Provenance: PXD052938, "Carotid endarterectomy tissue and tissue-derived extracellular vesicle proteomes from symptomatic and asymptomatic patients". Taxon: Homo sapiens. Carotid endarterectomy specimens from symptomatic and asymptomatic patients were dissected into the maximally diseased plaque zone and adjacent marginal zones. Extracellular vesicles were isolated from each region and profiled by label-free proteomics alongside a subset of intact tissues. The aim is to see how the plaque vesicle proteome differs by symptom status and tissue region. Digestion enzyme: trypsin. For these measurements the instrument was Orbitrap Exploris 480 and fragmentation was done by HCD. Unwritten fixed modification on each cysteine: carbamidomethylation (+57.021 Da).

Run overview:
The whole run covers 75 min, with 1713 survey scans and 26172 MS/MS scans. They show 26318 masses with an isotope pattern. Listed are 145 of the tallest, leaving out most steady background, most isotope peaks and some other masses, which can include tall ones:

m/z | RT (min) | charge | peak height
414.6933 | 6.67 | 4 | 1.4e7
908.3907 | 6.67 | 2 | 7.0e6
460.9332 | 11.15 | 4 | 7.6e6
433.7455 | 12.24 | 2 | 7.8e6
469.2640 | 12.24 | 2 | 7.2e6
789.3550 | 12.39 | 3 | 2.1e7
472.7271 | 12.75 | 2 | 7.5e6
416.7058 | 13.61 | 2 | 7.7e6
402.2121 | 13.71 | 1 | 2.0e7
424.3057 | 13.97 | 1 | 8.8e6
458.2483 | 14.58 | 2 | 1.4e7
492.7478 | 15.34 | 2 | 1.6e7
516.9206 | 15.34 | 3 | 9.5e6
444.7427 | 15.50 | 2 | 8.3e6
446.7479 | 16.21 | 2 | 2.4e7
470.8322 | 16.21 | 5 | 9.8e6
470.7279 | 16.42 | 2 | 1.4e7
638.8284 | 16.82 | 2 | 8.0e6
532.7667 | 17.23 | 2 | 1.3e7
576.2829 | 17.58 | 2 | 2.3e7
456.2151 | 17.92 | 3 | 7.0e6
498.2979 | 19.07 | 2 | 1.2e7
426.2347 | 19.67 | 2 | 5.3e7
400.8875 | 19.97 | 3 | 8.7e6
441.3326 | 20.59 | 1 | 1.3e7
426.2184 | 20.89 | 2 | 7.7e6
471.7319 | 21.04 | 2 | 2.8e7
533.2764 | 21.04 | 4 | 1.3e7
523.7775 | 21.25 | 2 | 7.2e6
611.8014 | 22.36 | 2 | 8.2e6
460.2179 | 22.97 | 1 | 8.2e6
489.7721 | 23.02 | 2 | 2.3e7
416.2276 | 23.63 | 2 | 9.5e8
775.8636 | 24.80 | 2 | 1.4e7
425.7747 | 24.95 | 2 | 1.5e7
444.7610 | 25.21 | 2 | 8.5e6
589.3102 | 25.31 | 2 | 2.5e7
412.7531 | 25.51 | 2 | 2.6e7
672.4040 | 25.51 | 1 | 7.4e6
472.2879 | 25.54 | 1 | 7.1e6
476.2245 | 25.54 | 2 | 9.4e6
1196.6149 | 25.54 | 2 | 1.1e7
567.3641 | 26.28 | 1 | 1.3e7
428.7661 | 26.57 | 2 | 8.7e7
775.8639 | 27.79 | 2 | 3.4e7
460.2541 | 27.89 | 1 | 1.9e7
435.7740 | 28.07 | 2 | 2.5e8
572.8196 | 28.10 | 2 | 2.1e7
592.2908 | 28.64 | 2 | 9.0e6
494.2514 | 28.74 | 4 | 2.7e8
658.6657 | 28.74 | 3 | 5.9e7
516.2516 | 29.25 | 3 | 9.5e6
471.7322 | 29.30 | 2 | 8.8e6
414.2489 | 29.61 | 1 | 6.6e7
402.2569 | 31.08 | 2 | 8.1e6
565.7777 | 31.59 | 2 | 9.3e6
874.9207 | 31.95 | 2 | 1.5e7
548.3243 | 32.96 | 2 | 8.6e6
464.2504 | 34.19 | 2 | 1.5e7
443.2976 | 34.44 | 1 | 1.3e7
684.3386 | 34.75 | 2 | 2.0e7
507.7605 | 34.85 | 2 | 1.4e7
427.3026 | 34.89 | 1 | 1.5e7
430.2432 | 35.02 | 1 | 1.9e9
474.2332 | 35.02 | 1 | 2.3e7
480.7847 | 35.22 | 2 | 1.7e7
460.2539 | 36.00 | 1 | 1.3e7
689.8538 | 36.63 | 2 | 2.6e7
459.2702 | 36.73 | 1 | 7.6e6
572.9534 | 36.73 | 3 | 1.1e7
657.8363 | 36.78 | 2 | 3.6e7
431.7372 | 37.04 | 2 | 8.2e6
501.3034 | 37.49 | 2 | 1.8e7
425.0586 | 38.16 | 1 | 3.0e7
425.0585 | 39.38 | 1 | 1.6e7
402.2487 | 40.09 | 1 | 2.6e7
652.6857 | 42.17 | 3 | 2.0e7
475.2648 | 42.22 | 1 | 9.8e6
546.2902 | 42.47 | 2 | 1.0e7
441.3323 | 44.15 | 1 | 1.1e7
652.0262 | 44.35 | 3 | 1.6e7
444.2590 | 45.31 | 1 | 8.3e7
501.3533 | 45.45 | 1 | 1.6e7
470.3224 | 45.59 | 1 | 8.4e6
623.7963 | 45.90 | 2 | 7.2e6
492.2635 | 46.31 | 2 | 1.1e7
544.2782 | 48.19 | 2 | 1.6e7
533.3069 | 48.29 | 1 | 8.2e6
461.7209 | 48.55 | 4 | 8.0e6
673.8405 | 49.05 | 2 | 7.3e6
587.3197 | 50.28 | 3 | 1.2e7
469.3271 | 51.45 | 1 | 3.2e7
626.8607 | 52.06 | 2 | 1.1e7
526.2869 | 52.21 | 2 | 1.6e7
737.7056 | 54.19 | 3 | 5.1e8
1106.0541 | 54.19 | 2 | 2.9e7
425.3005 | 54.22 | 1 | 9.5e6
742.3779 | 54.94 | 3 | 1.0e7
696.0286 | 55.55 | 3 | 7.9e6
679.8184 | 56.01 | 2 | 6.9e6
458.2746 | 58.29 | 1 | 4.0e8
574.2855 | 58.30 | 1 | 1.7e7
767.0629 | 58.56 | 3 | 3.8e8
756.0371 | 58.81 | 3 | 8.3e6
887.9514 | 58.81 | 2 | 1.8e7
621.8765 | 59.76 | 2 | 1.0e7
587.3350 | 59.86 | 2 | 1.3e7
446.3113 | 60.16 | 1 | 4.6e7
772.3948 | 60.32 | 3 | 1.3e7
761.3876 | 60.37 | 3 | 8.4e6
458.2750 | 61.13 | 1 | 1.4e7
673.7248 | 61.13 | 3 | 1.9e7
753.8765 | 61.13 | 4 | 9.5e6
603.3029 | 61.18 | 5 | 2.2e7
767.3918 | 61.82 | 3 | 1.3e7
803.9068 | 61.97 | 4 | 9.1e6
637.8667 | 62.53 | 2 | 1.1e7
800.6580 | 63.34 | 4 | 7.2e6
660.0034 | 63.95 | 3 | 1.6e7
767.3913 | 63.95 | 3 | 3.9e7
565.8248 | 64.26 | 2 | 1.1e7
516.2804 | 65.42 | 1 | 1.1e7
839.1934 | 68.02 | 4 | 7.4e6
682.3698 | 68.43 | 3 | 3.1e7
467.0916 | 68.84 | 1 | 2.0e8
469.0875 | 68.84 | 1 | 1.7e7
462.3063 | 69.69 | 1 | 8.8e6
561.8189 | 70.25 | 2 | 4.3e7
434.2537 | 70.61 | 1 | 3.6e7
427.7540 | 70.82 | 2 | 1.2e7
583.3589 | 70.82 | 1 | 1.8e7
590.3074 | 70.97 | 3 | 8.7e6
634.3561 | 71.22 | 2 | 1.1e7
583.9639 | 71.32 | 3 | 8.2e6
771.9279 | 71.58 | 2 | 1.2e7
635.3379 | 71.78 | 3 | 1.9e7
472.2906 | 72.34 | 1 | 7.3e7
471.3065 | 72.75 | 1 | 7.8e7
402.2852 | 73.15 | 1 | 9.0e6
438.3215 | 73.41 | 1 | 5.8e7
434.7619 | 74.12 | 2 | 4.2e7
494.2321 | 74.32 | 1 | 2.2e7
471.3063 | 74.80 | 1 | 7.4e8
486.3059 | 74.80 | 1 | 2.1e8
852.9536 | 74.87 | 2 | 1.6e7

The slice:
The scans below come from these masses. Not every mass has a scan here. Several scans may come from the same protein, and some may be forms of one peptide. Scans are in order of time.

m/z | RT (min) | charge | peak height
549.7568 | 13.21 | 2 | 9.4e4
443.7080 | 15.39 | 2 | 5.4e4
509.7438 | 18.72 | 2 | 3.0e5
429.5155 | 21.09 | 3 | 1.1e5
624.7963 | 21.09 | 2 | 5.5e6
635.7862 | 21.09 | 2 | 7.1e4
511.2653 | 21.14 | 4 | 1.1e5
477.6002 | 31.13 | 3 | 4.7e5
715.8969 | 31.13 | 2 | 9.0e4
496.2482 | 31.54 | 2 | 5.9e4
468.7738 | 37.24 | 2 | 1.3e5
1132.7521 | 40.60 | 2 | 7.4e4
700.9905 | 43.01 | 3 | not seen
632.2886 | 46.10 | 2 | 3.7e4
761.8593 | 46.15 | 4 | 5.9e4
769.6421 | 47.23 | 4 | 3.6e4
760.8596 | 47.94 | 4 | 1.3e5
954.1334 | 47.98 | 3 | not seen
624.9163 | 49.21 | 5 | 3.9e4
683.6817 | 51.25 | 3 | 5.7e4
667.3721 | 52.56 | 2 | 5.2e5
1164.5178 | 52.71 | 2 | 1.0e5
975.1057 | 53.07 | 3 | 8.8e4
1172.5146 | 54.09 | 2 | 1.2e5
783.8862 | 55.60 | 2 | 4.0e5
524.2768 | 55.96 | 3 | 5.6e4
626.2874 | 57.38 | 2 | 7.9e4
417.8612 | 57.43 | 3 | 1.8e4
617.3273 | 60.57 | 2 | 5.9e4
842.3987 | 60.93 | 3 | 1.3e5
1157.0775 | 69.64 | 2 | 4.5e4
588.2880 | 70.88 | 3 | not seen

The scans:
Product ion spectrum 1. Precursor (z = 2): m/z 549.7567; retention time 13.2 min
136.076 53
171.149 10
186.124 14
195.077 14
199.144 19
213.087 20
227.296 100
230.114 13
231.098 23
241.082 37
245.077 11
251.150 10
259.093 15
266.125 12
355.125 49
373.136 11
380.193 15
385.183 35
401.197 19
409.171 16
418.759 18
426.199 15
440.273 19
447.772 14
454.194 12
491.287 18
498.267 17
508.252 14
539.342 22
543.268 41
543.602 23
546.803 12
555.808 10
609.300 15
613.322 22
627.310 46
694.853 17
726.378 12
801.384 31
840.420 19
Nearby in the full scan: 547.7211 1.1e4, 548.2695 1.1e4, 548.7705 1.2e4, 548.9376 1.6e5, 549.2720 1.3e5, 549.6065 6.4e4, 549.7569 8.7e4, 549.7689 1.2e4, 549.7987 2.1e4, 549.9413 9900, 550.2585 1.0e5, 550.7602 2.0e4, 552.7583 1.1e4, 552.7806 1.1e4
Fragment annotation: 230.114 = y2-H2O, 231.098 = a2, 241.082 = b2-H2O, 259.093 = b2, 355.125 = b3-H2O, 373.136 = b3, 380.193 = internal-EIH, 385.183 = y3, 426.199 = b7^2, 454.194 = b4-H2O, 498.267 = y4, 508.252 = internal-EIHQ, 609.300 = y5-H2O, 627.310 = y5, 726.378 = y6, 840.420 = y7
Possible sequences: {"EENVEIHQT": "confident"}

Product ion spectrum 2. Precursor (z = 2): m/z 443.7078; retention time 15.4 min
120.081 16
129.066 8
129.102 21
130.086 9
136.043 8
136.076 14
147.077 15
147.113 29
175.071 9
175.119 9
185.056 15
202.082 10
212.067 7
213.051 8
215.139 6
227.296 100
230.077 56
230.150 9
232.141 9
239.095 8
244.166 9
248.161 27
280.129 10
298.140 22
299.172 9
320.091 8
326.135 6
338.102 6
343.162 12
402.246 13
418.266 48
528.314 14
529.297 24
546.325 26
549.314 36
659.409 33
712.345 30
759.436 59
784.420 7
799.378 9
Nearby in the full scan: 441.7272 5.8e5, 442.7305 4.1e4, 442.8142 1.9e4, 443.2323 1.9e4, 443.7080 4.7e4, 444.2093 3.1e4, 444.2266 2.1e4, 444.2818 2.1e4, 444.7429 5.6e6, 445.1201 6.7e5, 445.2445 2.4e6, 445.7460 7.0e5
Fragment annotation: 120.081 = imm F, 147.077 = a2, 175.071 = b2, 175.119 = y1, 320.091 = b3-H2O, 338.102 = b3, 402.246 = y3, 549.314 = y4, 712.345 = y5, 799.378 = y6
Possible sequences: {"SSM[+31.9898]FQVR": "fairly confident"}

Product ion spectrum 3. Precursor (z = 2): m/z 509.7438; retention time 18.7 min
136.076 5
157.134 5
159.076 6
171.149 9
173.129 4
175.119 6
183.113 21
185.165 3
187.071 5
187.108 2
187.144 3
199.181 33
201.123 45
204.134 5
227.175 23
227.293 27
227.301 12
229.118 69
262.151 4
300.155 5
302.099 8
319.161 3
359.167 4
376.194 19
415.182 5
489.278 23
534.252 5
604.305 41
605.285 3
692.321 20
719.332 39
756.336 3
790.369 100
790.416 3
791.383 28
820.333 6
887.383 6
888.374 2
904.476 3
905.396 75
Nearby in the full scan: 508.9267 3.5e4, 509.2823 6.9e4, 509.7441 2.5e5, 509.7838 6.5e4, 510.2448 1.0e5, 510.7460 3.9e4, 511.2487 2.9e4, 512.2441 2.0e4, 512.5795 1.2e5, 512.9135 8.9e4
Fragment annotation: 159.076 = internal-DA-CO, 175.119 = y1, 187.071 = internal-DA, 201.123 = a2, 229.118 = b2, 262.151 = y2, 300.155 = b3, 302.099 = internal-DAD, 359.167 = y3-NH3, 376.194 = y3, 415.182 = b4, 489.278 = y4, 604.305 = y5, 719.332 = y6, 790.369 = y7, 887.383 = y8-H2O, 888.374 = y8-NH3, 905.396 = y8
Possible sequences: {"LDADDINSR": "confident"}

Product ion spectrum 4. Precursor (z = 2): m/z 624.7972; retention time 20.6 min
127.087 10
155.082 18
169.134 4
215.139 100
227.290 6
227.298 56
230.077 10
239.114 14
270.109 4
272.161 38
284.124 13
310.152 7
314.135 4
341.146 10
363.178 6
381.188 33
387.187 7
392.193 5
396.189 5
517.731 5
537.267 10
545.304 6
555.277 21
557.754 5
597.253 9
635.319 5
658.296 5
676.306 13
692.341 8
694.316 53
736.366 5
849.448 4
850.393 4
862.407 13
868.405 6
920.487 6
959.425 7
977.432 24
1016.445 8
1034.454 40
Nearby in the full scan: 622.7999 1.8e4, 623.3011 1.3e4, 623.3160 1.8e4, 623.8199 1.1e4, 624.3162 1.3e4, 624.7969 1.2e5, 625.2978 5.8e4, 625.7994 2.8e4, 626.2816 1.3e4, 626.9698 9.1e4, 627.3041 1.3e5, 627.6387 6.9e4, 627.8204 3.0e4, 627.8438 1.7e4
Fragment annotation: 127.087 = internal-GP-CO, 155.082 = internal-GP, 215.139 = y2, 239.114 = b2, 270.109 = internal-DGP, 272.161 = y3, 284.124 = internal-DPA, 310.152 = b3, 314.135 = internal-PTD, 341.146 = internal-PADG, 363.178 = b4-H2O, 381.188 = b4, 387.187 = y4, 396.189 = b8^2, 517.731 = b11^2, 537.267 = y6-H2O, 555.277 = y6, 597.253 = internal-PTDPAD, 676.306 = b7-H2O, 694.316 = b7, 850.393 = y9-H2O, 862.407 = b9, 868.405 = y9, 959.425 = b10-H2O, 977.432 = b10, 1016.445 = b11-H2O, 1034.454 = b11
Possible sequences: {"HTAAPTDPADGPV": "confident"}

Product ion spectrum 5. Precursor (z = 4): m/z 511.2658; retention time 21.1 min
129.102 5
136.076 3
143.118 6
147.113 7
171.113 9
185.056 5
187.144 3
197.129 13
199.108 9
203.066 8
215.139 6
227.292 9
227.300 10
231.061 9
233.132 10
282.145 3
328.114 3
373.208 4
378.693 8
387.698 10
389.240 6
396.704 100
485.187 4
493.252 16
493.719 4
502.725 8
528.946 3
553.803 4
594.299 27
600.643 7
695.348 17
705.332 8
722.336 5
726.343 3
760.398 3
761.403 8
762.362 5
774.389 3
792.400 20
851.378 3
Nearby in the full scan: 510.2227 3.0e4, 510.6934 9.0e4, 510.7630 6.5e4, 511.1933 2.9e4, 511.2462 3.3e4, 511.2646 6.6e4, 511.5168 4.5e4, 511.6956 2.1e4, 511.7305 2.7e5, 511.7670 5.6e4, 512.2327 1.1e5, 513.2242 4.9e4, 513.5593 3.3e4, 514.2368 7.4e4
Fragment annotation: 129.102 = y1-H2O, 147.113 = y1, 215.139 = a2, 389.240 = y3, 528.946 = y14^3, 553.803 = y10^2, 600.643 = y16^3, 726.343 = b13-H2O^2
Possible sequences: {"EISQHNINPHQGNAILEK": "fairly confident"}

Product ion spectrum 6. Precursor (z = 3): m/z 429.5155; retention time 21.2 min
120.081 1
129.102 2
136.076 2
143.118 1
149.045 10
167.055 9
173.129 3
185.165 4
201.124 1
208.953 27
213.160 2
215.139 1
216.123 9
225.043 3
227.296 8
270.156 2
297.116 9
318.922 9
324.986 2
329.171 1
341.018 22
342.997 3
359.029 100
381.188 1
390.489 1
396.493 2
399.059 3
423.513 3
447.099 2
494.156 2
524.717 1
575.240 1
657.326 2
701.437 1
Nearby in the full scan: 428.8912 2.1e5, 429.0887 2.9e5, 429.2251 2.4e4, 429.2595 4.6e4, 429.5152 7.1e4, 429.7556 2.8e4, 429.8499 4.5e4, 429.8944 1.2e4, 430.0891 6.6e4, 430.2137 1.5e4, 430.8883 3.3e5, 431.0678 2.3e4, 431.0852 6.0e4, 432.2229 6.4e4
Fragment annotation: 215.139 = y2, 381.188 = b4, 423.513 = prec-H2O^3
Possible sequences: {"HTAAPTDPADGPV + a calcium ion in place of two protons (+37.947 Da) (site open)": "tentative"}

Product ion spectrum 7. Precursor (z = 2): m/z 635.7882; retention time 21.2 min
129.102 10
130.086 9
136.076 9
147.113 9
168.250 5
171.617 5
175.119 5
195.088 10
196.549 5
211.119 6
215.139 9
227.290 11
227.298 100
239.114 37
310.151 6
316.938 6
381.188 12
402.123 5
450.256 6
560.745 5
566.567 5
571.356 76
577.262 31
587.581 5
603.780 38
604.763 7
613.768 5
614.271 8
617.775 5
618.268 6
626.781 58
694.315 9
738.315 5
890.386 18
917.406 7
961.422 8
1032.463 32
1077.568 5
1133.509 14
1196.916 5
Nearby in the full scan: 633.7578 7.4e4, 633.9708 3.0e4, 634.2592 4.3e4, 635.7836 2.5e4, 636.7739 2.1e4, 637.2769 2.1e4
Against scan 4, this peptide measures about 21.98 Da heavier. The peaks in common include that scan's b2, b3, b4, b7 and y2. Moved by the same mass: scan 4's y6 to 577.262, y9 to 890.386.
Fragment annotation: 211.119 = a2, 215.139 = y2, 239.114 = b2, 310.151 = b3, 381.188 = b4, 577.262 = y6, 626.781 = prec-H2O^2, 694.315 = b7, 890.386 = y9, 961.422 = y10, 1032.463 = y11, 1133.509 = y12
Possible sequences: {"HTAAPTDPADGPV, carrying a sodium ion in place of a proton (+21.982 Da) at an undetermined site": "fairly confident"}

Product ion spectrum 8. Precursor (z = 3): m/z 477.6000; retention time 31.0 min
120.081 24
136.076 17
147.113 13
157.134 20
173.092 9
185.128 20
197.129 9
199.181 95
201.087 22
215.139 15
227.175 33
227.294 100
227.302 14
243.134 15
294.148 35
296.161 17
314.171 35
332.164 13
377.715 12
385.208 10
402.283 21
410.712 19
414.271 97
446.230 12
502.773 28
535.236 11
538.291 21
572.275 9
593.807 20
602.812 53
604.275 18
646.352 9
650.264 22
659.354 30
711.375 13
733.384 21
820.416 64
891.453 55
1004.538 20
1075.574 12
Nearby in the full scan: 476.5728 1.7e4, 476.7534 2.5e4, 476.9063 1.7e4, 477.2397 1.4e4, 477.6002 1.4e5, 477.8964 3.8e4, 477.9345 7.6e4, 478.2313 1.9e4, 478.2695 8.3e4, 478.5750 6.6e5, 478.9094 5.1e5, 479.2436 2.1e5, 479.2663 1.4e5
Fragment annotation: 147.113 = y1, 157.134 = internal-AL-CO, 173.092 = internal-EA-CO, 185.128 = internal-AL, 199.181 = a2, 201.087 = internal-EA, 215.139 = internal-LE-CO, 227.175 = b2, 243.134 = internal-LE, 296.161 = internal-LEA-H2O, 314.171 = internal-LEA, 385.208 = internal-EALA, 402.283 = y3, 410.712 = y7^2, 446.230 = y8^2, 502.773 = y9^2, 538.291 = y10^2, 593.807 = y11-H2O^2, 602.812 = y11^2, 646.352 = y5, 659.354 = y12^2, 733.384 = y6, 820.416 = y7, 891.453 = y8, 1004.538 = y9, 1075.574 = y10
Possible sequences: {"ILEALASSEDVRK": "confident"}

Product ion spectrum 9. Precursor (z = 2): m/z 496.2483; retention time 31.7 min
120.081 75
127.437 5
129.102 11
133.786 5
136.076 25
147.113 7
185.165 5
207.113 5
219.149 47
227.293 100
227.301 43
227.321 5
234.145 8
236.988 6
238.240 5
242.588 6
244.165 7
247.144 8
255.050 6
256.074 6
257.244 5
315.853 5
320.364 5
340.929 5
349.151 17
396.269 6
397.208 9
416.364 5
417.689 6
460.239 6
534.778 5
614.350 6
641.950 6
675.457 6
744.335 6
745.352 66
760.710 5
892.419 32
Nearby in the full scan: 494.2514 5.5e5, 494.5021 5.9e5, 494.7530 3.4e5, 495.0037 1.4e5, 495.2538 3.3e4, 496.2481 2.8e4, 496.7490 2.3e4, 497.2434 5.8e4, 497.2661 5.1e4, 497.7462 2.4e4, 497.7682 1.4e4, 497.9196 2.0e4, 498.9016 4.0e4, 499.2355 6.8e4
Fragment annotation: 120.081 = imm F, 129.102 = y1-H2O, 136.076 = imm Y, 147.113 = y1, 219.149 = a2, 234.145 = y2, 247.144 = b2, 349.151 = internal-FSN, 397.208 = y3, 745.352 = y6, 892.419 = y7
Possible sequences: {"VFSNFYSK": "confident"}

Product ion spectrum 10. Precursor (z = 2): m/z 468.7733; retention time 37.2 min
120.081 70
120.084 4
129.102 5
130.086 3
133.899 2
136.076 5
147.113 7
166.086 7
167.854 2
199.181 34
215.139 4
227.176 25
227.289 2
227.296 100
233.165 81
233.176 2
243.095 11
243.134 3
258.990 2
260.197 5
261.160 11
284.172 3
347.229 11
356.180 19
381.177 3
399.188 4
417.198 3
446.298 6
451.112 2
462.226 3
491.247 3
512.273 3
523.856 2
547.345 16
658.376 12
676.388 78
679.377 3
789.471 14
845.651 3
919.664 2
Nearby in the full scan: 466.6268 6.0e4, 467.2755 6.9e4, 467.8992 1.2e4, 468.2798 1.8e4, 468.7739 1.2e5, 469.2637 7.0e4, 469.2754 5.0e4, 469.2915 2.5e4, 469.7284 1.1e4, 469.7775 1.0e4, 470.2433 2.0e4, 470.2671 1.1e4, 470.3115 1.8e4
Fragment annotation: 120.081 = imm F, 129.102 = y1-H2O, 130.086 = y1-NH3, 147.113 = y1, 215.139 = y4-NH3^2, 233.165 = a2, 243.134 = internal-IE, 260.197 = y2, 261.160 = b2, 347.229 = y3, 417.198 = internal-ETVS, 446.298 = y4, 491.247 = b4, 547.345 = y5, 658.376 = y6-H2O, 676.388 = y6, 789.471 = y7
Possible sequences: {"FIETVSLK": "confident"}

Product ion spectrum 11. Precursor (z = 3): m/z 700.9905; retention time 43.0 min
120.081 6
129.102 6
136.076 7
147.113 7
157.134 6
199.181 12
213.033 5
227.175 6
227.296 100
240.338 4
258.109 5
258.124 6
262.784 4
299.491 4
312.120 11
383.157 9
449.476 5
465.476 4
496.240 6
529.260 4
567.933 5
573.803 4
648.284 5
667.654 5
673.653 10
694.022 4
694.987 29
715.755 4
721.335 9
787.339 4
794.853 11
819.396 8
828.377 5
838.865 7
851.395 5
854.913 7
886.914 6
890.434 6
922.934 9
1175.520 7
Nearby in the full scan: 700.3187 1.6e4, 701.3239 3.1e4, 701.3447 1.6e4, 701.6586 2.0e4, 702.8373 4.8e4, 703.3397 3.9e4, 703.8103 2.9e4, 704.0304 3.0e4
Fragment annotation: 129.102 = y1-H2O, 136.076 = imm Y, 147.113 = y1, 258.109 = b2, 312.120 = b3-NH3, 383.157 = b4-NH3, 496.240 = b5-NH3, 694.987 = prec-H2O^3, 721.335 = y11^2, 794.853 = y12^2, 819.396 = y13-CH4SO^2, 838.865 = b14-H2O^2, 851.395 = y13^2, 854.913 = y14-CH4SO^2, 886.914 = y14^2
Possible sequences: {"QEAAIM[+15.9949]DYNRDIEEIM[+15.9949]K": "fairly confident"}

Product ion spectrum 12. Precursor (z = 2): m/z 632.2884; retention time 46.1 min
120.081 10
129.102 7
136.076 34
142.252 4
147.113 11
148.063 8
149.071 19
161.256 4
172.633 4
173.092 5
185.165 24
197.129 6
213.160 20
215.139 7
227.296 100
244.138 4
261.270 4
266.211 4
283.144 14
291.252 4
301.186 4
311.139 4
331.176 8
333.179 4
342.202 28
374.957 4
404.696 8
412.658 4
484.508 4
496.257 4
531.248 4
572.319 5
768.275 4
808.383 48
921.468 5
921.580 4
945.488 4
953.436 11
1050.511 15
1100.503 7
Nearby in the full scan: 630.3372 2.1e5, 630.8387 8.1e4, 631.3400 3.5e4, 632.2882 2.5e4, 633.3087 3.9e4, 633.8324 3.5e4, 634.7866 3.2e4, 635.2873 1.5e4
Fragment annotation: 120.081 = imm F, 129.102 = y1-H2O, 136.076 = imm Y, 147.113 = y1, 283.144 = a2, 311.139 = b2, 331.176 = y2-H2O, 496.257 = y3, 953.436 = y7, 1100.503 = y8
Possible sequences: {"YFDDQVFW[+15.9949]K": "leaning"}

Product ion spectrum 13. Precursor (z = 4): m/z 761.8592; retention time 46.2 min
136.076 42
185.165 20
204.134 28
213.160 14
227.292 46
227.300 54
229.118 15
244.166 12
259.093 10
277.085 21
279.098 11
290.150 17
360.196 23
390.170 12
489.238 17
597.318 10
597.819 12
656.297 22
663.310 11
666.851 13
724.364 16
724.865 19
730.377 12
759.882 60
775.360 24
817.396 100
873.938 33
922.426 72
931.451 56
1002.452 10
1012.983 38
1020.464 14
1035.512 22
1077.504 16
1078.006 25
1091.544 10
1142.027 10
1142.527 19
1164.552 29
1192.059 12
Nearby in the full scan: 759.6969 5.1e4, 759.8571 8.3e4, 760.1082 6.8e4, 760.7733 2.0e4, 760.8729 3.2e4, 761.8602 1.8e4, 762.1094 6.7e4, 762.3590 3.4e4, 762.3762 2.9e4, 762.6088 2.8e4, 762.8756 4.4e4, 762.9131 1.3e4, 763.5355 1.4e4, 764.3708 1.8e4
Fragment annotation: 136.076 = imm Y, 229.118 = internal-VE, 244.166 = y2, 259.093 = internal-EE, 277.085 = internal-EM[+15.9949], 279.098 = internal-YD, 290.150 = b2, 663.310 = b6, 666.851 = y11^2, 724.364 = y12^2, 724.865 = y12^2 isotope, 730.377 = y6-NH3, 759.882 = y13^2, 817.396 = y14^2, 873.938 = y15^2, 931.451 = y16^2, 1002.452 = b9-H2O, 1012.983 = y17^2, 1020.464 = b9, 1077.504 = y18^2, 1078.006 = y18^2 isotope, 1142.027 = y19^2, 1142.527 = y19^2 isotope
Possible sequences: {"VW[+3.9949]TSGQVEEYDLDADDINSRVEM[+15.9949]KPK": "tentative"}

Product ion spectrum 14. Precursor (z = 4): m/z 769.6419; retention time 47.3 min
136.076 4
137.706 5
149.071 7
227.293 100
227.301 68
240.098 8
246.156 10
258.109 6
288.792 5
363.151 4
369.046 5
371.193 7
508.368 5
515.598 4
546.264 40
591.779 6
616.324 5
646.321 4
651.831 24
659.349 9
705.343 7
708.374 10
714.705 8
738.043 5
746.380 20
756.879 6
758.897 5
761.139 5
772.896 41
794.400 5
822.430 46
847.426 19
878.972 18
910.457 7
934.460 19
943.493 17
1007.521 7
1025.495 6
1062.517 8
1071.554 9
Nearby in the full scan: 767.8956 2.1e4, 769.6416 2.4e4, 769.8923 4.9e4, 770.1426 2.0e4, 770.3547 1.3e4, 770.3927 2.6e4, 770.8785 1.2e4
Fragment annotation: 240.098 = internal-EQ-H2O, 246.156 = y2, 258.109 = internal-EQ, 371.193 = internal-QLE, 515.598 = b14^3, 546.264 = y5, 651.831 = b12^2, 659.349 = y6, 708.374 = b13^2, 714.705 = b19^3, 746.380 = y7, 772.896 = b14^2, 822.430 = b15^2, 847.426 = y8, 878.972 = b16^2, 934.460 = y9, 943.493 = b17^2, 1007.521 = b18^2, 1062.517 = y10, 1071.554 = b19^2
Possible sequences: {"SPLGPRHETAQQLEVLEQQSTSLGQDAR": "fairly confident"}

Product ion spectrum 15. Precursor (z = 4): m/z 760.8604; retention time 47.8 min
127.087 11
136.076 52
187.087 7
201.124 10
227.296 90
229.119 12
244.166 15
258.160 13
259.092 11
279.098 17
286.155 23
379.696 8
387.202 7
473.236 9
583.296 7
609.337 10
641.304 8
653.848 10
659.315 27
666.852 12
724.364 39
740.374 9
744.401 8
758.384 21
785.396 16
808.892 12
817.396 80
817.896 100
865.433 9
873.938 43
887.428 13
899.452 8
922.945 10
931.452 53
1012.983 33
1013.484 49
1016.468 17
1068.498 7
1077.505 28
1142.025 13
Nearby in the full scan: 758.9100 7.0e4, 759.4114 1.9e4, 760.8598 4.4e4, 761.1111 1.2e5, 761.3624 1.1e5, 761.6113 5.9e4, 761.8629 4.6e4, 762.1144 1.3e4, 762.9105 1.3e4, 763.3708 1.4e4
Fragment annotation: 136.076 = imm Y, 201.124 = internal-VE-CO, 229.119 = internal-VE, 244.166 = y2, 258.160 = a2, 259.092 = internal-EE, 279.098 = internal-YD, 286.155 = b2, 387.202 = b3, 609.337 = y10^2, 641.304 = b6-H2O, 659.315 = b6, 666.852 = y11^2, 724.364 = y12^2, 740.374 = b7-H2O, 758.384 = b7, 785.396 = y14-CH4SO^2, 817.396 = y14^2, 817.896 = y14^2 isotope, 865.433 = y15-NH3^2, 873.938 = y15^2, 887.428 = b8, 899.452 = y16-CH4SO^2, 922.945 = y16-NH3^2, 931.452 = y16^2, 1012.983 = y17^2, 1013.484 = y17^2 isotope, 1016.468 = b9, 1068.498 = y18-H2O^2, 1077.505 = y18^2, 1142.025 = y19^2
Possible sequences: {"VWTSGQVEEYDLDADDINSRVEM[+15.9949]KPK": "confident"}

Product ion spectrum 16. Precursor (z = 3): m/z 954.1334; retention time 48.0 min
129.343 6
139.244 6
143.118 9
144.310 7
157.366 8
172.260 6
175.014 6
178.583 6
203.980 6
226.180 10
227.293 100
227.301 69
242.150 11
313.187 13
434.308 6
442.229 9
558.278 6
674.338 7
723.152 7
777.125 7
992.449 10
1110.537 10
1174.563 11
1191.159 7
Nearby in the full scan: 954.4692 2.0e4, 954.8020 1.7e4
Fragment annotation: 143.118 = a2, 242.150 = b3, 313.187 = b4, 442.229 = b5, 992.449 = y8, 1110.537 = y19^2, 1174.563 = y20^2
Possible sequences: {"AVAAEAQDTATRVQSQLQAM[+15.9949]QENVER": "tentative"}

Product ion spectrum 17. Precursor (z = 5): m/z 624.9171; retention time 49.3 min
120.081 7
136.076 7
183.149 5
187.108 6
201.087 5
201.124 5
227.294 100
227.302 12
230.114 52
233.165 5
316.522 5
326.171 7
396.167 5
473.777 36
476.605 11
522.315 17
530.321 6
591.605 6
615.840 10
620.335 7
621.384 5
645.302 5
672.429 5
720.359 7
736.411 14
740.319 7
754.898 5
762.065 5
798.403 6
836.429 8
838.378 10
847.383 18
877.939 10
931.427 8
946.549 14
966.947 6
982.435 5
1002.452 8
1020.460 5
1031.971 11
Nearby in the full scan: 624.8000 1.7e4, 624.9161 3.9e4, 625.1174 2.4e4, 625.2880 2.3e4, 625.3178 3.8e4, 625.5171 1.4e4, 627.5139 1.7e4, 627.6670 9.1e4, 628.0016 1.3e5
Fragment annotation: 187.108 = b2, 326.171 = internal-PLD, 473.777 = y8^2, 476.605 = y13^3, 522.315 = y4, 530.321 = y9^2, 621.384 = y5, 736.411 = y6, 838.378 = b17-H2O^2, 847.383 = b17^2, 931.427 = b19^2, 946.549 = y8, 966.947 = b20^2
Possible sequences: {"VSGM[+15.9949]NPSSVVHHVSDSGPAAELPLDVPHIR": "fairly confident"}

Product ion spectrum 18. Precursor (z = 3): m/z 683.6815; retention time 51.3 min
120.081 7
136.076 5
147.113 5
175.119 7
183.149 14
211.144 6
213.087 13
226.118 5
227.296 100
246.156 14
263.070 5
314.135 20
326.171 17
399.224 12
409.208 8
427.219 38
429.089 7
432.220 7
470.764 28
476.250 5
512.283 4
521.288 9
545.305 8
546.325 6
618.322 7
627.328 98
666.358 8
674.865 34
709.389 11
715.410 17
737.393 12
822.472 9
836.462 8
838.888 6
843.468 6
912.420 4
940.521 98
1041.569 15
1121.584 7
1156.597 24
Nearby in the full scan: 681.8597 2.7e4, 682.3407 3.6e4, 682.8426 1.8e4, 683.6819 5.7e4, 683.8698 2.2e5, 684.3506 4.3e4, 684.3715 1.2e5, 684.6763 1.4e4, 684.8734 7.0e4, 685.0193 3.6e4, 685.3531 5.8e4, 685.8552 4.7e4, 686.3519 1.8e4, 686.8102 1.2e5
Fragment annotation: 136.076 = imm Y, 147.113 = y1, 476.250 = b9^2, 546.325 = y5, 666.358 = b6, 709.389 = y6, 737.393 = b7, 822.472 = y7, 836.462 = b8
Possible sequences: {"SLHTLNAVDM[+15.9949]ELYTGLQK": "fairly confident"}
Looks chimeric with: LPDTPQGLLGEAR, charge 2, m/z 683.87; its peaks: 175.119 = y1, 211.144 = b2, 246.156 = y2, 326.171 = b3, 427.219 = b4, 432.220 = y4, 545.305 = y5, 715.410 = y7, 843.468 = y8, 940.521 = y9, 1041.569 = y10, 1121.584 = b11, 1156.597 = y11

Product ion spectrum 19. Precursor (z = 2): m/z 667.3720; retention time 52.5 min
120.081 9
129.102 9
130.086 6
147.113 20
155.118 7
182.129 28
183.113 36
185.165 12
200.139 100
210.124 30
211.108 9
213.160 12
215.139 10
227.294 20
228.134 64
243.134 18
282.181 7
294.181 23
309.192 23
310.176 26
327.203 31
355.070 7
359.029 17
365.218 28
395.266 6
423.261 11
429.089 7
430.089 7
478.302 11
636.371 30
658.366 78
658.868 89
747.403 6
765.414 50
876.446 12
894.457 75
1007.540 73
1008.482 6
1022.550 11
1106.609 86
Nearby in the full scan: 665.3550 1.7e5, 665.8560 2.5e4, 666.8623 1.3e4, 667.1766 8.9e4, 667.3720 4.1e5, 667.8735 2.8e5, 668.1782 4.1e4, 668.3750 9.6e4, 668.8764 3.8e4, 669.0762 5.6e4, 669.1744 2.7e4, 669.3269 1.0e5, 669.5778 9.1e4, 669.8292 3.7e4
Fragment annotation: 120.081 = imm F, 129.102 = y1-H2O, 130.086 = y1-NH3, 147.113 = y1, 185.165 = internal-VL-CO, 200.139 = a2, 210.124 = b2-H2O, 211.108 = b2-NH3, 213.160 = internal-VL, 215.139 = internal-TI, 228.134 = b2, 243.134 = internal-LE, 294.181 = y2, 309.192 = b3-H2O, 310.176 = b3-NH3, 327.203 = b3, 365.218 = y3, 423.261 = b4-NH3, 478.302 = y4, 636.371 = y6, 658.366 = prec-H2O^2, 658.868 = prec-H2O^2 isotope, 747.403 = y7-H2O, 765.414 = y7, 876.446 = y8-H2O, 894.457 = y8, 1007.540 = y9, 1022.550 = b10-H2O, 1106.609 = y10
Possible sequences: {"QVVLEEGTIAFK": "confident"}

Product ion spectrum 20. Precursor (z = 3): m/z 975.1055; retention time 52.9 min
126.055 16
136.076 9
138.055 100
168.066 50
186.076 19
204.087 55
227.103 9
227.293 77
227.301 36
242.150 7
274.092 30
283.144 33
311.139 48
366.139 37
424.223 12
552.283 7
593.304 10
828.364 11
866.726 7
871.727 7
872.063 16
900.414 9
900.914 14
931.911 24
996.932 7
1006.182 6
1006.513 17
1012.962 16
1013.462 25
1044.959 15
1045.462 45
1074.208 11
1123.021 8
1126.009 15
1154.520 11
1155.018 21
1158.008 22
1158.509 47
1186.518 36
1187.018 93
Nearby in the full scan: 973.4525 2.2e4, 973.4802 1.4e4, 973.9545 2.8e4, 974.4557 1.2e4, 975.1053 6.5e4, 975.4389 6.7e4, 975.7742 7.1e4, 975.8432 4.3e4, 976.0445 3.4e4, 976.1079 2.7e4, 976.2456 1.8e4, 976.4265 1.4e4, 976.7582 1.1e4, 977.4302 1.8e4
Fragment annotation: 136.076 = imm Y, 283.144 = a2, 311.139 = b2, 424.223 = b3, 552.283 = b4, 871.727 = y23^3, 872.063 = y23^3 isotope, 931.911 = y16^2, 1012.962 = y18-CH4SO^2, 1013.462 = y18-CH4SO^2 isotope, 1044.959 = y18^2, 1126.009 = y20-CH4SO^2, 1154.520 = y21-CH4SO^2, 1155.018 = y21-CH4SO^2 isotope, 1158.008 = y20^2, 1158.509 = y20^2 isotope, 1186.518 = y21^2, 1187.018 = y21^2 isotope
Possible sequences: {"FYLQGPEPEPGQGTEDRFVM[+15.9949]YM[+15.9949]GSR": "fairly confident"}

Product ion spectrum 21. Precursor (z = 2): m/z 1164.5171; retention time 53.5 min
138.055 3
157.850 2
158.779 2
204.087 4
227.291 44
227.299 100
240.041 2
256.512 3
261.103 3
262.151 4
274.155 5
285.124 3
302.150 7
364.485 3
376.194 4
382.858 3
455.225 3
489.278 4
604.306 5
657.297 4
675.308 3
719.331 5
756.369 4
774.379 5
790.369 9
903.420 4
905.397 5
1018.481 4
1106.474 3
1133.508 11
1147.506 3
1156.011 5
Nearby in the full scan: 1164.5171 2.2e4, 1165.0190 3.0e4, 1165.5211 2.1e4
Relative to scan 3, this peptide measures about 1309.55 Da heavier. Shared peaks include that scan's y2, y3, y4, y5, y6, y7 and y8.
Fragment annotation: 262.151 = y2, 274.155 = a2, 302.150 = b2, 376.194 = y3, 489.278 = y4, 604.306 = y5, 657.297 = b6-H2O, 675.308 = b6, 719.331 = y6, 756.369 = b7-H2O, 774.379 = b7, 790.369 = y7, 903.420 = b8, 905.397 = y8, 1018.481 = y9, 1106.474 = y19-NH3^2, 1133.508 = y10, 1156.011 = prec-NH3^2
Possible sequences: {"VW[+15.9949]TSGQVEEYDLDADDINSR": "leaning"}

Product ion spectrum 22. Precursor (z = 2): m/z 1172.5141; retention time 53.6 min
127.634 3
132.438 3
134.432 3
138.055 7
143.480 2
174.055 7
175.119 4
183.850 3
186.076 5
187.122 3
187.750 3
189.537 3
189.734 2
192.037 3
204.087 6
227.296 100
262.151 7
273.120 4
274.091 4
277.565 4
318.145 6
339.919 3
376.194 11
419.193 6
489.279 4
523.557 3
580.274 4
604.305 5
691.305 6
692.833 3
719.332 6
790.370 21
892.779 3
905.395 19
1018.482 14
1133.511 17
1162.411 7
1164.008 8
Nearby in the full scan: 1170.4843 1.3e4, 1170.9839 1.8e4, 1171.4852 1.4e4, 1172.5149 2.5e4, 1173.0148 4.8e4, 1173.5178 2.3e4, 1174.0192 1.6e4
Relative to scan 3, the neutral mass is about 1325.54 Da heavier. Recurring here: scan 3's y1, y2, y3, y4, y5, y6 and y8.
Fragment annotation: 175.119 = y1, 262.151 = y2, 273.120 = internal-SGQ, 318.145 = b2, 376.194 = y3, 419.193 = b3, 489.279 = y4, 604.305 = y5, 691.305 = b6, 719.332 = y6, 790.370 = b7, 905.395 = y8, 1018.482 = y9, 1133.511 = y10, 1164.008 = prec-NH3^2
Possible sequences: {"VW[+31.9898]TSGQVEEYDLDADDINSR": "fairly confident"}

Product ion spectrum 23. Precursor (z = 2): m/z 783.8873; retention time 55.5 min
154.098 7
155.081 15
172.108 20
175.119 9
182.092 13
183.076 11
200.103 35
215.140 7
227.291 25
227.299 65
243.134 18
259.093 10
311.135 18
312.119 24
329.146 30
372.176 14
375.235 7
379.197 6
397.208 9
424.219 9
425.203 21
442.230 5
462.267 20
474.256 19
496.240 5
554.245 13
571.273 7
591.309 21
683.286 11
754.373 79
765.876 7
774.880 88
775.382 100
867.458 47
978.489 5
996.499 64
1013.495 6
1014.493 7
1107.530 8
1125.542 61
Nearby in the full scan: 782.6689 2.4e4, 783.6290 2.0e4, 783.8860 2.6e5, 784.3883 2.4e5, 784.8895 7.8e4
Fragment annotation: 172.108 = a2, 175.119 = y1, 182.092 = b2-H2O, 183.076 = b2-NH3, 200.103 = b2, 215.140 = internal-EL-CO, 243.134 = internal-EL, 259.093 = internal-EE, 311.135 = b3-H2O, 312.119 = b3-NH3, 329.146 = b3, 372.176 = internal-ELE, 375.235 = y3, 424.219 = b4-H2O, 425.203 = b4-NH3, 442.230 = b4, 462.267 = y4, 554.245 = b5-NH3, 571.273 = b5, 591.309 = y5, 683.286 = b6-NH3, 754.373 = y6, 774.880 = prec-H2O^2, 775.382 = prec-H2O^2 isotope, 867.458 = y7, 978.489 = y8-H2O, 996.499 = y8, 1107.530 = y9-H2O, 1125.542 = y9
Possible sequences: {"QAELEEIYESSIR": "confident"}

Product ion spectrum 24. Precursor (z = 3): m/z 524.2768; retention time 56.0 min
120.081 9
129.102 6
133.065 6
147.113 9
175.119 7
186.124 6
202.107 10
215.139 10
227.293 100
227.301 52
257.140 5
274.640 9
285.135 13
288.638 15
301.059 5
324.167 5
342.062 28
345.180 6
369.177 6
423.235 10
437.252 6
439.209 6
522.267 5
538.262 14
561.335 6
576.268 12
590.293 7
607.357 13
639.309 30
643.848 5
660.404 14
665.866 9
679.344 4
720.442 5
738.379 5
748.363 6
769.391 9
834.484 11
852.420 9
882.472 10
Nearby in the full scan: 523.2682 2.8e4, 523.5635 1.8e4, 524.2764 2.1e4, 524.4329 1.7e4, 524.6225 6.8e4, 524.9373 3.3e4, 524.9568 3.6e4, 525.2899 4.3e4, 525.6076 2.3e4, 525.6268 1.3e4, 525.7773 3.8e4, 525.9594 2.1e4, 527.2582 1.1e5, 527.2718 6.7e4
Fragment annotation: 120.081 = imm F, 129.102 = y1-H2O, 147.113 = y1, 257.140 = a2, 285.135 = b2, 288.638 = b5^2, 345.180 = b6^2, 439.209 = b4, 576.268 = b5, 643.848 = y11^2, 769.391 = y6, 882.472 = y7
Possible sequences: {"HFPGHLLAW[+3.9949]DFVK": "fairly confident"}

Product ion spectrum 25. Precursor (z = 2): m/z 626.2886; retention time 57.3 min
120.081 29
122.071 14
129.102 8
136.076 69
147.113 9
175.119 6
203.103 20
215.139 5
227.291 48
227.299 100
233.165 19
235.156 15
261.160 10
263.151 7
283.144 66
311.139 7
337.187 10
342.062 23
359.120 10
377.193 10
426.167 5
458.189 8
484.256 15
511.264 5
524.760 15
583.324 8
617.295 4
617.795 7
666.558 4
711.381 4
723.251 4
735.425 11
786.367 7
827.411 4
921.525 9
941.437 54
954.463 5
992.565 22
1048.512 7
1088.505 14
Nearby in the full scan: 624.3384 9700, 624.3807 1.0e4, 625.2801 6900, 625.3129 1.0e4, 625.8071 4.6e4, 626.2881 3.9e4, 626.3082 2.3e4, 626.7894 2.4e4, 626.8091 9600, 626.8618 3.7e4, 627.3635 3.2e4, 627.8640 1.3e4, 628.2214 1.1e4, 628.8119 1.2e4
Fragment annotation: 120.081 = imm F, 129.102 = y1-H2O, 136.076 = imm Y, 147.113 = y1, 283.144 = a2, 311.139 = b2, 337.187 = y2, 359.120 = internal-DDQ, 426.167 = b3, 458.189 = internal-DDQV, 484.256 = y3, 583.324 = y4, 711.381 = y5, 941.437 = y7, 1088.505 = y8
Possible sequences: {"YFDDQVFW[+3.9949]K": "fairly confident"}

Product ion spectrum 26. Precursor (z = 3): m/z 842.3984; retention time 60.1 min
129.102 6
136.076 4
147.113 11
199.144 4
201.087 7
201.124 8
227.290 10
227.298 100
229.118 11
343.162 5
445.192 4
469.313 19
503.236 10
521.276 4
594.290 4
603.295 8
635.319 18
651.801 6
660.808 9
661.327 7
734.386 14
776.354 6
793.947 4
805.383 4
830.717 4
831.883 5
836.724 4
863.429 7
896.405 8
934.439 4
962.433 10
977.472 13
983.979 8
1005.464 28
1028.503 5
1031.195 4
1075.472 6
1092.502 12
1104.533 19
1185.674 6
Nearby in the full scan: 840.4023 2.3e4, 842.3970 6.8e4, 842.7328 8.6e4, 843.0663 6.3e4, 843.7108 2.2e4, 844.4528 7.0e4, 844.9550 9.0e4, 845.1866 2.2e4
Fragment annotation: 129.102 = y1-H2O, 147.113 = y1, 201.087 = b2, 201.124 = internal-VT, 229.118 = internal-EV, 343.162 = internal-LDN, 445.192 = internal-EVTD, 503.236 = b9^2, 521.276 = y4, 594.290 = b11-H2O^2, 603.295 = b11^2, 635.319 = y5, 651.801 = b12-H2O^2, 660.808 = b12^2, 734.386 = y6, 805.383 = b7, 831.883 = b15^2, 836.724 = prec-NH3^3, 863.429 = y7, 896.405 = b16^2, 934.439 = y16^2, 977.472 = y8, 1005.464 = b9, 1028.503 = y9-CH4SO, 1075.472 = y9-NH3, 1092.502 = y9, 1104.533 = b10
Possible sequences: {"AEAERTFAEVTDLDNEVNNM[+15.9949]LK": "confident"}

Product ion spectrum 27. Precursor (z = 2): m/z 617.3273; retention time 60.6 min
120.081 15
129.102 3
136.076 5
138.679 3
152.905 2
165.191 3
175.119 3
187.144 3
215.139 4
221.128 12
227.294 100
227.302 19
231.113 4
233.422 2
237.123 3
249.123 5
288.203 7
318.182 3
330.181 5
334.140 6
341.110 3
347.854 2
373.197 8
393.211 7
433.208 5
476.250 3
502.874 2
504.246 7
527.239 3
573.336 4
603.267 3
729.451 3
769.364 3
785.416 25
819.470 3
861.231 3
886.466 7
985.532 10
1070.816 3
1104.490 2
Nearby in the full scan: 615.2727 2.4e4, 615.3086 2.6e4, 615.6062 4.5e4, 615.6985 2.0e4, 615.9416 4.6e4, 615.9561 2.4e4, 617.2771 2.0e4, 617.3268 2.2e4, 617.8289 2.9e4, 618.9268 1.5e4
Fragment annotation: 120.081 = imm F, 175.119 = y1, 221.128 = a2, 231.113 = b2-H2O, 249.123 = b2, 288.203 = y2, 330.181 = b3-H2O, 393.211 = y7^2, 573.336 = y5, 785.416 = y7, 886.466 = y8, 985.532 = y9
Possible sequences: {"FTVTPDGIDLR": "confident"}

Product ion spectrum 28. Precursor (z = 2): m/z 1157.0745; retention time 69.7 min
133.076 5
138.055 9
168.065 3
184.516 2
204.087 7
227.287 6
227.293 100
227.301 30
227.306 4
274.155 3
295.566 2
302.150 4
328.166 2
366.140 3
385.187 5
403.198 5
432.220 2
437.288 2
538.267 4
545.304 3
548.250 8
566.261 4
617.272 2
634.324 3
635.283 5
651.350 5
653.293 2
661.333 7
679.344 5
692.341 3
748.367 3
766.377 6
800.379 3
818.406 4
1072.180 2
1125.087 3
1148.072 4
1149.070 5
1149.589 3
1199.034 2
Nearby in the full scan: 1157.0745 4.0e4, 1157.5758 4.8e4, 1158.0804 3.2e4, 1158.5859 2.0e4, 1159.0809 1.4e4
Fragment annotation: 274.155 = a3, 302.150 = b3, 385.187 = b4-H2O, 403.198 = b4, 432.220 = y3, 538.267 = a5, 545.304 = y4, 548.250 = b5-H2O, 566.261 = b5, 651.350 = a6, 661.333 = b6-H2O, 679.344 = b6, 692.341 = y5, 748.367 = b7-H2O, 766.377 = b7, 1148.072 = prec-H2O^2
Possible sequences: {"GPFTYISPSNTELTLM[+15.9949]IQER": "fairly confident"}

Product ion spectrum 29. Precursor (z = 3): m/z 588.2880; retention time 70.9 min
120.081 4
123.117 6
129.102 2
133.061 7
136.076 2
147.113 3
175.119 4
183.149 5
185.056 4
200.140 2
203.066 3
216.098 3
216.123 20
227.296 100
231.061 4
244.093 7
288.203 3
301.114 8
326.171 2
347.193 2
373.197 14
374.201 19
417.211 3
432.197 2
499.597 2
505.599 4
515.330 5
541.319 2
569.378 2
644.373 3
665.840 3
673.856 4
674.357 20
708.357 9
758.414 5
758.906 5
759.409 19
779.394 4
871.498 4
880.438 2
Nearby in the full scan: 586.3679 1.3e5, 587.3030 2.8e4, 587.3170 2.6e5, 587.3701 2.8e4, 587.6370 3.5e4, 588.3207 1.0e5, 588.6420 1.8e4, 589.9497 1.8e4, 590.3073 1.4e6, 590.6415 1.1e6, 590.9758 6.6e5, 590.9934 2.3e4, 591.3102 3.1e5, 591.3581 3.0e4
Fragment annotation: 120.081 = imm F, 129.102 = y1-H2O, 147.113 = y1, 203.066 = a2, 231.061 = b2, 347.193 = y3, 708.357 = y6, 779.394 = y7, 880.438 = y8
Possible sequences: {"DDPLTNLNTAFDVAEK": "fairly confident"}

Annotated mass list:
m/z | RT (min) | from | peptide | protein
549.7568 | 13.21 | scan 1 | EENVEIHQT | TPM2 (or a close relative)
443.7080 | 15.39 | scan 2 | SSM[+31.9898]FQVR | CD36
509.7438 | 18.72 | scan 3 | LDADDINSR | AQP1
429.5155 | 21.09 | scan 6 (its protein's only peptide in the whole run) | HTAAPTDPADGPV + a calcium ion in place of two protons (+37.947 Da) (site open) (only a guess) | PLP2, if the peptide is right (rests on one peptide)
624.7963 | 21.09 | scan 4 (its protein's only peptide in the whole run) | HTAAPTDPADGPV | PLP2 (rests on one peptide)
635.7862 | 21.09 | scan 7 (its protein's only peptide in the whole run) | HTAAPTDPADGPV and a sodium ion in place of a proton (+21.982 Da), position not fixed by the fragments | PLP2 (rests on one peptide)
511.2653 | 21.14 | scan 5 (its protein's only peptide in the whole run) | EISQHNINPHQGNAILEK | SLC9A9 (rests on one peptide)
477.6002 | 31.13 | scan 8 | ILEALASSEDVRK | LNPEP
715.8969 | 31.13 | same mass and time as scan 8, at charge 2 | ILEALASSEDVRK | LNPEP
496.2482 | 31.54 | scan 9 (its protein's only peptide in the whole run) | VFSNFYSK | VIPR2 (rests on one peptide)
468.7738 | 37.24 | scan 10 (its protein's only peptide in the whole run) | FIETVSLK | TMEM47 (rests on one peptide)
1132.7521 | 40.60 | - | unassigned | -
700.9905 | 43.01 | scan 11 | QEAAIM[+15.9949]DYNRDIEEIM[+15.9949]K | LAMC1
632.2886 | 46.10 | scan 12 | YFDDQVFW[+15.9949]K (uncertain) | RHD (or a close relative), if the peptide is right
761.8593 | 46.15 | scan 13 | VW[+3.9949]TSGQVEEYDLDADDINSRVEM[+15.9949]KPK (only a guess) | AQP1, if the peptide is right
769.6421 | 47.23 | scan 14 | SPLGPRHETAQQLEVLEQQSTSLGQDAR | LAMA5
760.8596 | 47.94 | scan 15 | VWTSGQVEEYDLDADDINSRVEM[+15.9949]KPK | AQP1
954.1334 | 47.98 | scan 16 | AVAAEAQDTATRVQSQLQAM[+15.9949]QENVER (uncertain) | LAMA5, if the peptide is right
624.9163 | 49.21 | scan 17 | VSGM[+15.9949]NPSSVVHHVSDSGPAAELPLDVPHIR | TREML1
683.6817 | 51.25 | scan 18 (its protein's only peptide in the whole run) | SLHTLNAVDM[+15.9949]ELYTGLQK | NTRK3 (rests on one peptide)
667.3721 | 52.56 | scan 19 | QVVLEEGTIAFK | CD36
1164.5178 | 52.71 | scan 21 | VW[+15.9949]TSGQVEEYDLDADDINSR (uncertain) | AQP1, if the peptide is right
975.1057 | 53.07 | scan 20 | FYLQGPEPEPGQGTEDRFVM[+15.9949]YM[+15.9949]GSR | LAMA5
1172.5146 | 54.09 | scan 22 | VW[+31.9898]TSGQVEEYDLDADDINSR | AQP1
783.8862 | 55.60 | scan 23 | QAELEEIYESSIR | ADGRE5
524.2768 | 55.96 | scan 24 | HFPGHLLAW[+3.9949]DFVK | LNPEP
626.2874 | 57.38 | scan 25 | YFDDQVFW[+3.9949]K | RHD (or a close relative)
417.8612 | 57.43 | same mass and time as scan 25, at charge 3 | YFDDQVFW[+3.9949]K | RHD (or a close relative)
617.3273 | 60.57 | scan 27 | FTVTPDGIDLR | CPT1A
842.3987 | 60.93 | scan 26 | AEAERTFAEVTDLDNEVNNM[+15.9949]LK | LAMC1
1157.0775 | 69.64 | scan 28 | GPFTYISPSNTELTLM[+15.9949]IQER | ADGRE5
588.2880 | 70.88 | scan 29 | DDPLTNLNTAFDVAEK | ACTN1

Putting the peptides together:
- Scans 2 and 19: 2 peptides of Platelet glycoprotein 4 (CD36, P16671). These scans cover residues 41-52 and 167-173 of its 472 residues.
- Scans 3, 15 and 22: 3 peptides of Aquaporin-1 (AQP1, P29972). These scans cover residues 244-269 of its 269 residues. Scans 13 and 21 may belong here too.
- Scans 8 and 24: 2 peptides of Leucyl-cystinyl aminopeptidase (LNPEP, Q9UIQ6). These scans cover residues 893-905 and 934-946 of its 1025 residues.
- Scans 11 and 26: 2 peptides of Laminin subunit gamma-1 (LAMC1, P11047). These scans cover residues 1445-1466 and 1568-1584 of its 1609 residues.
- Scans 14 and 20: 2 peptides of Laminin subunit alpha-5 (LAMA5, O15230). These scans cover residues 2221-2248 and 2764-2788 of its 3695 residues. Scan 16 may belong here too.
- Scans 23 and 28: 2 peptides of Adhesion G protein-coupled receptor E5 (ADGRE5, P48960). These scans cover residues 348-367 and 423-435 of its 835 residues.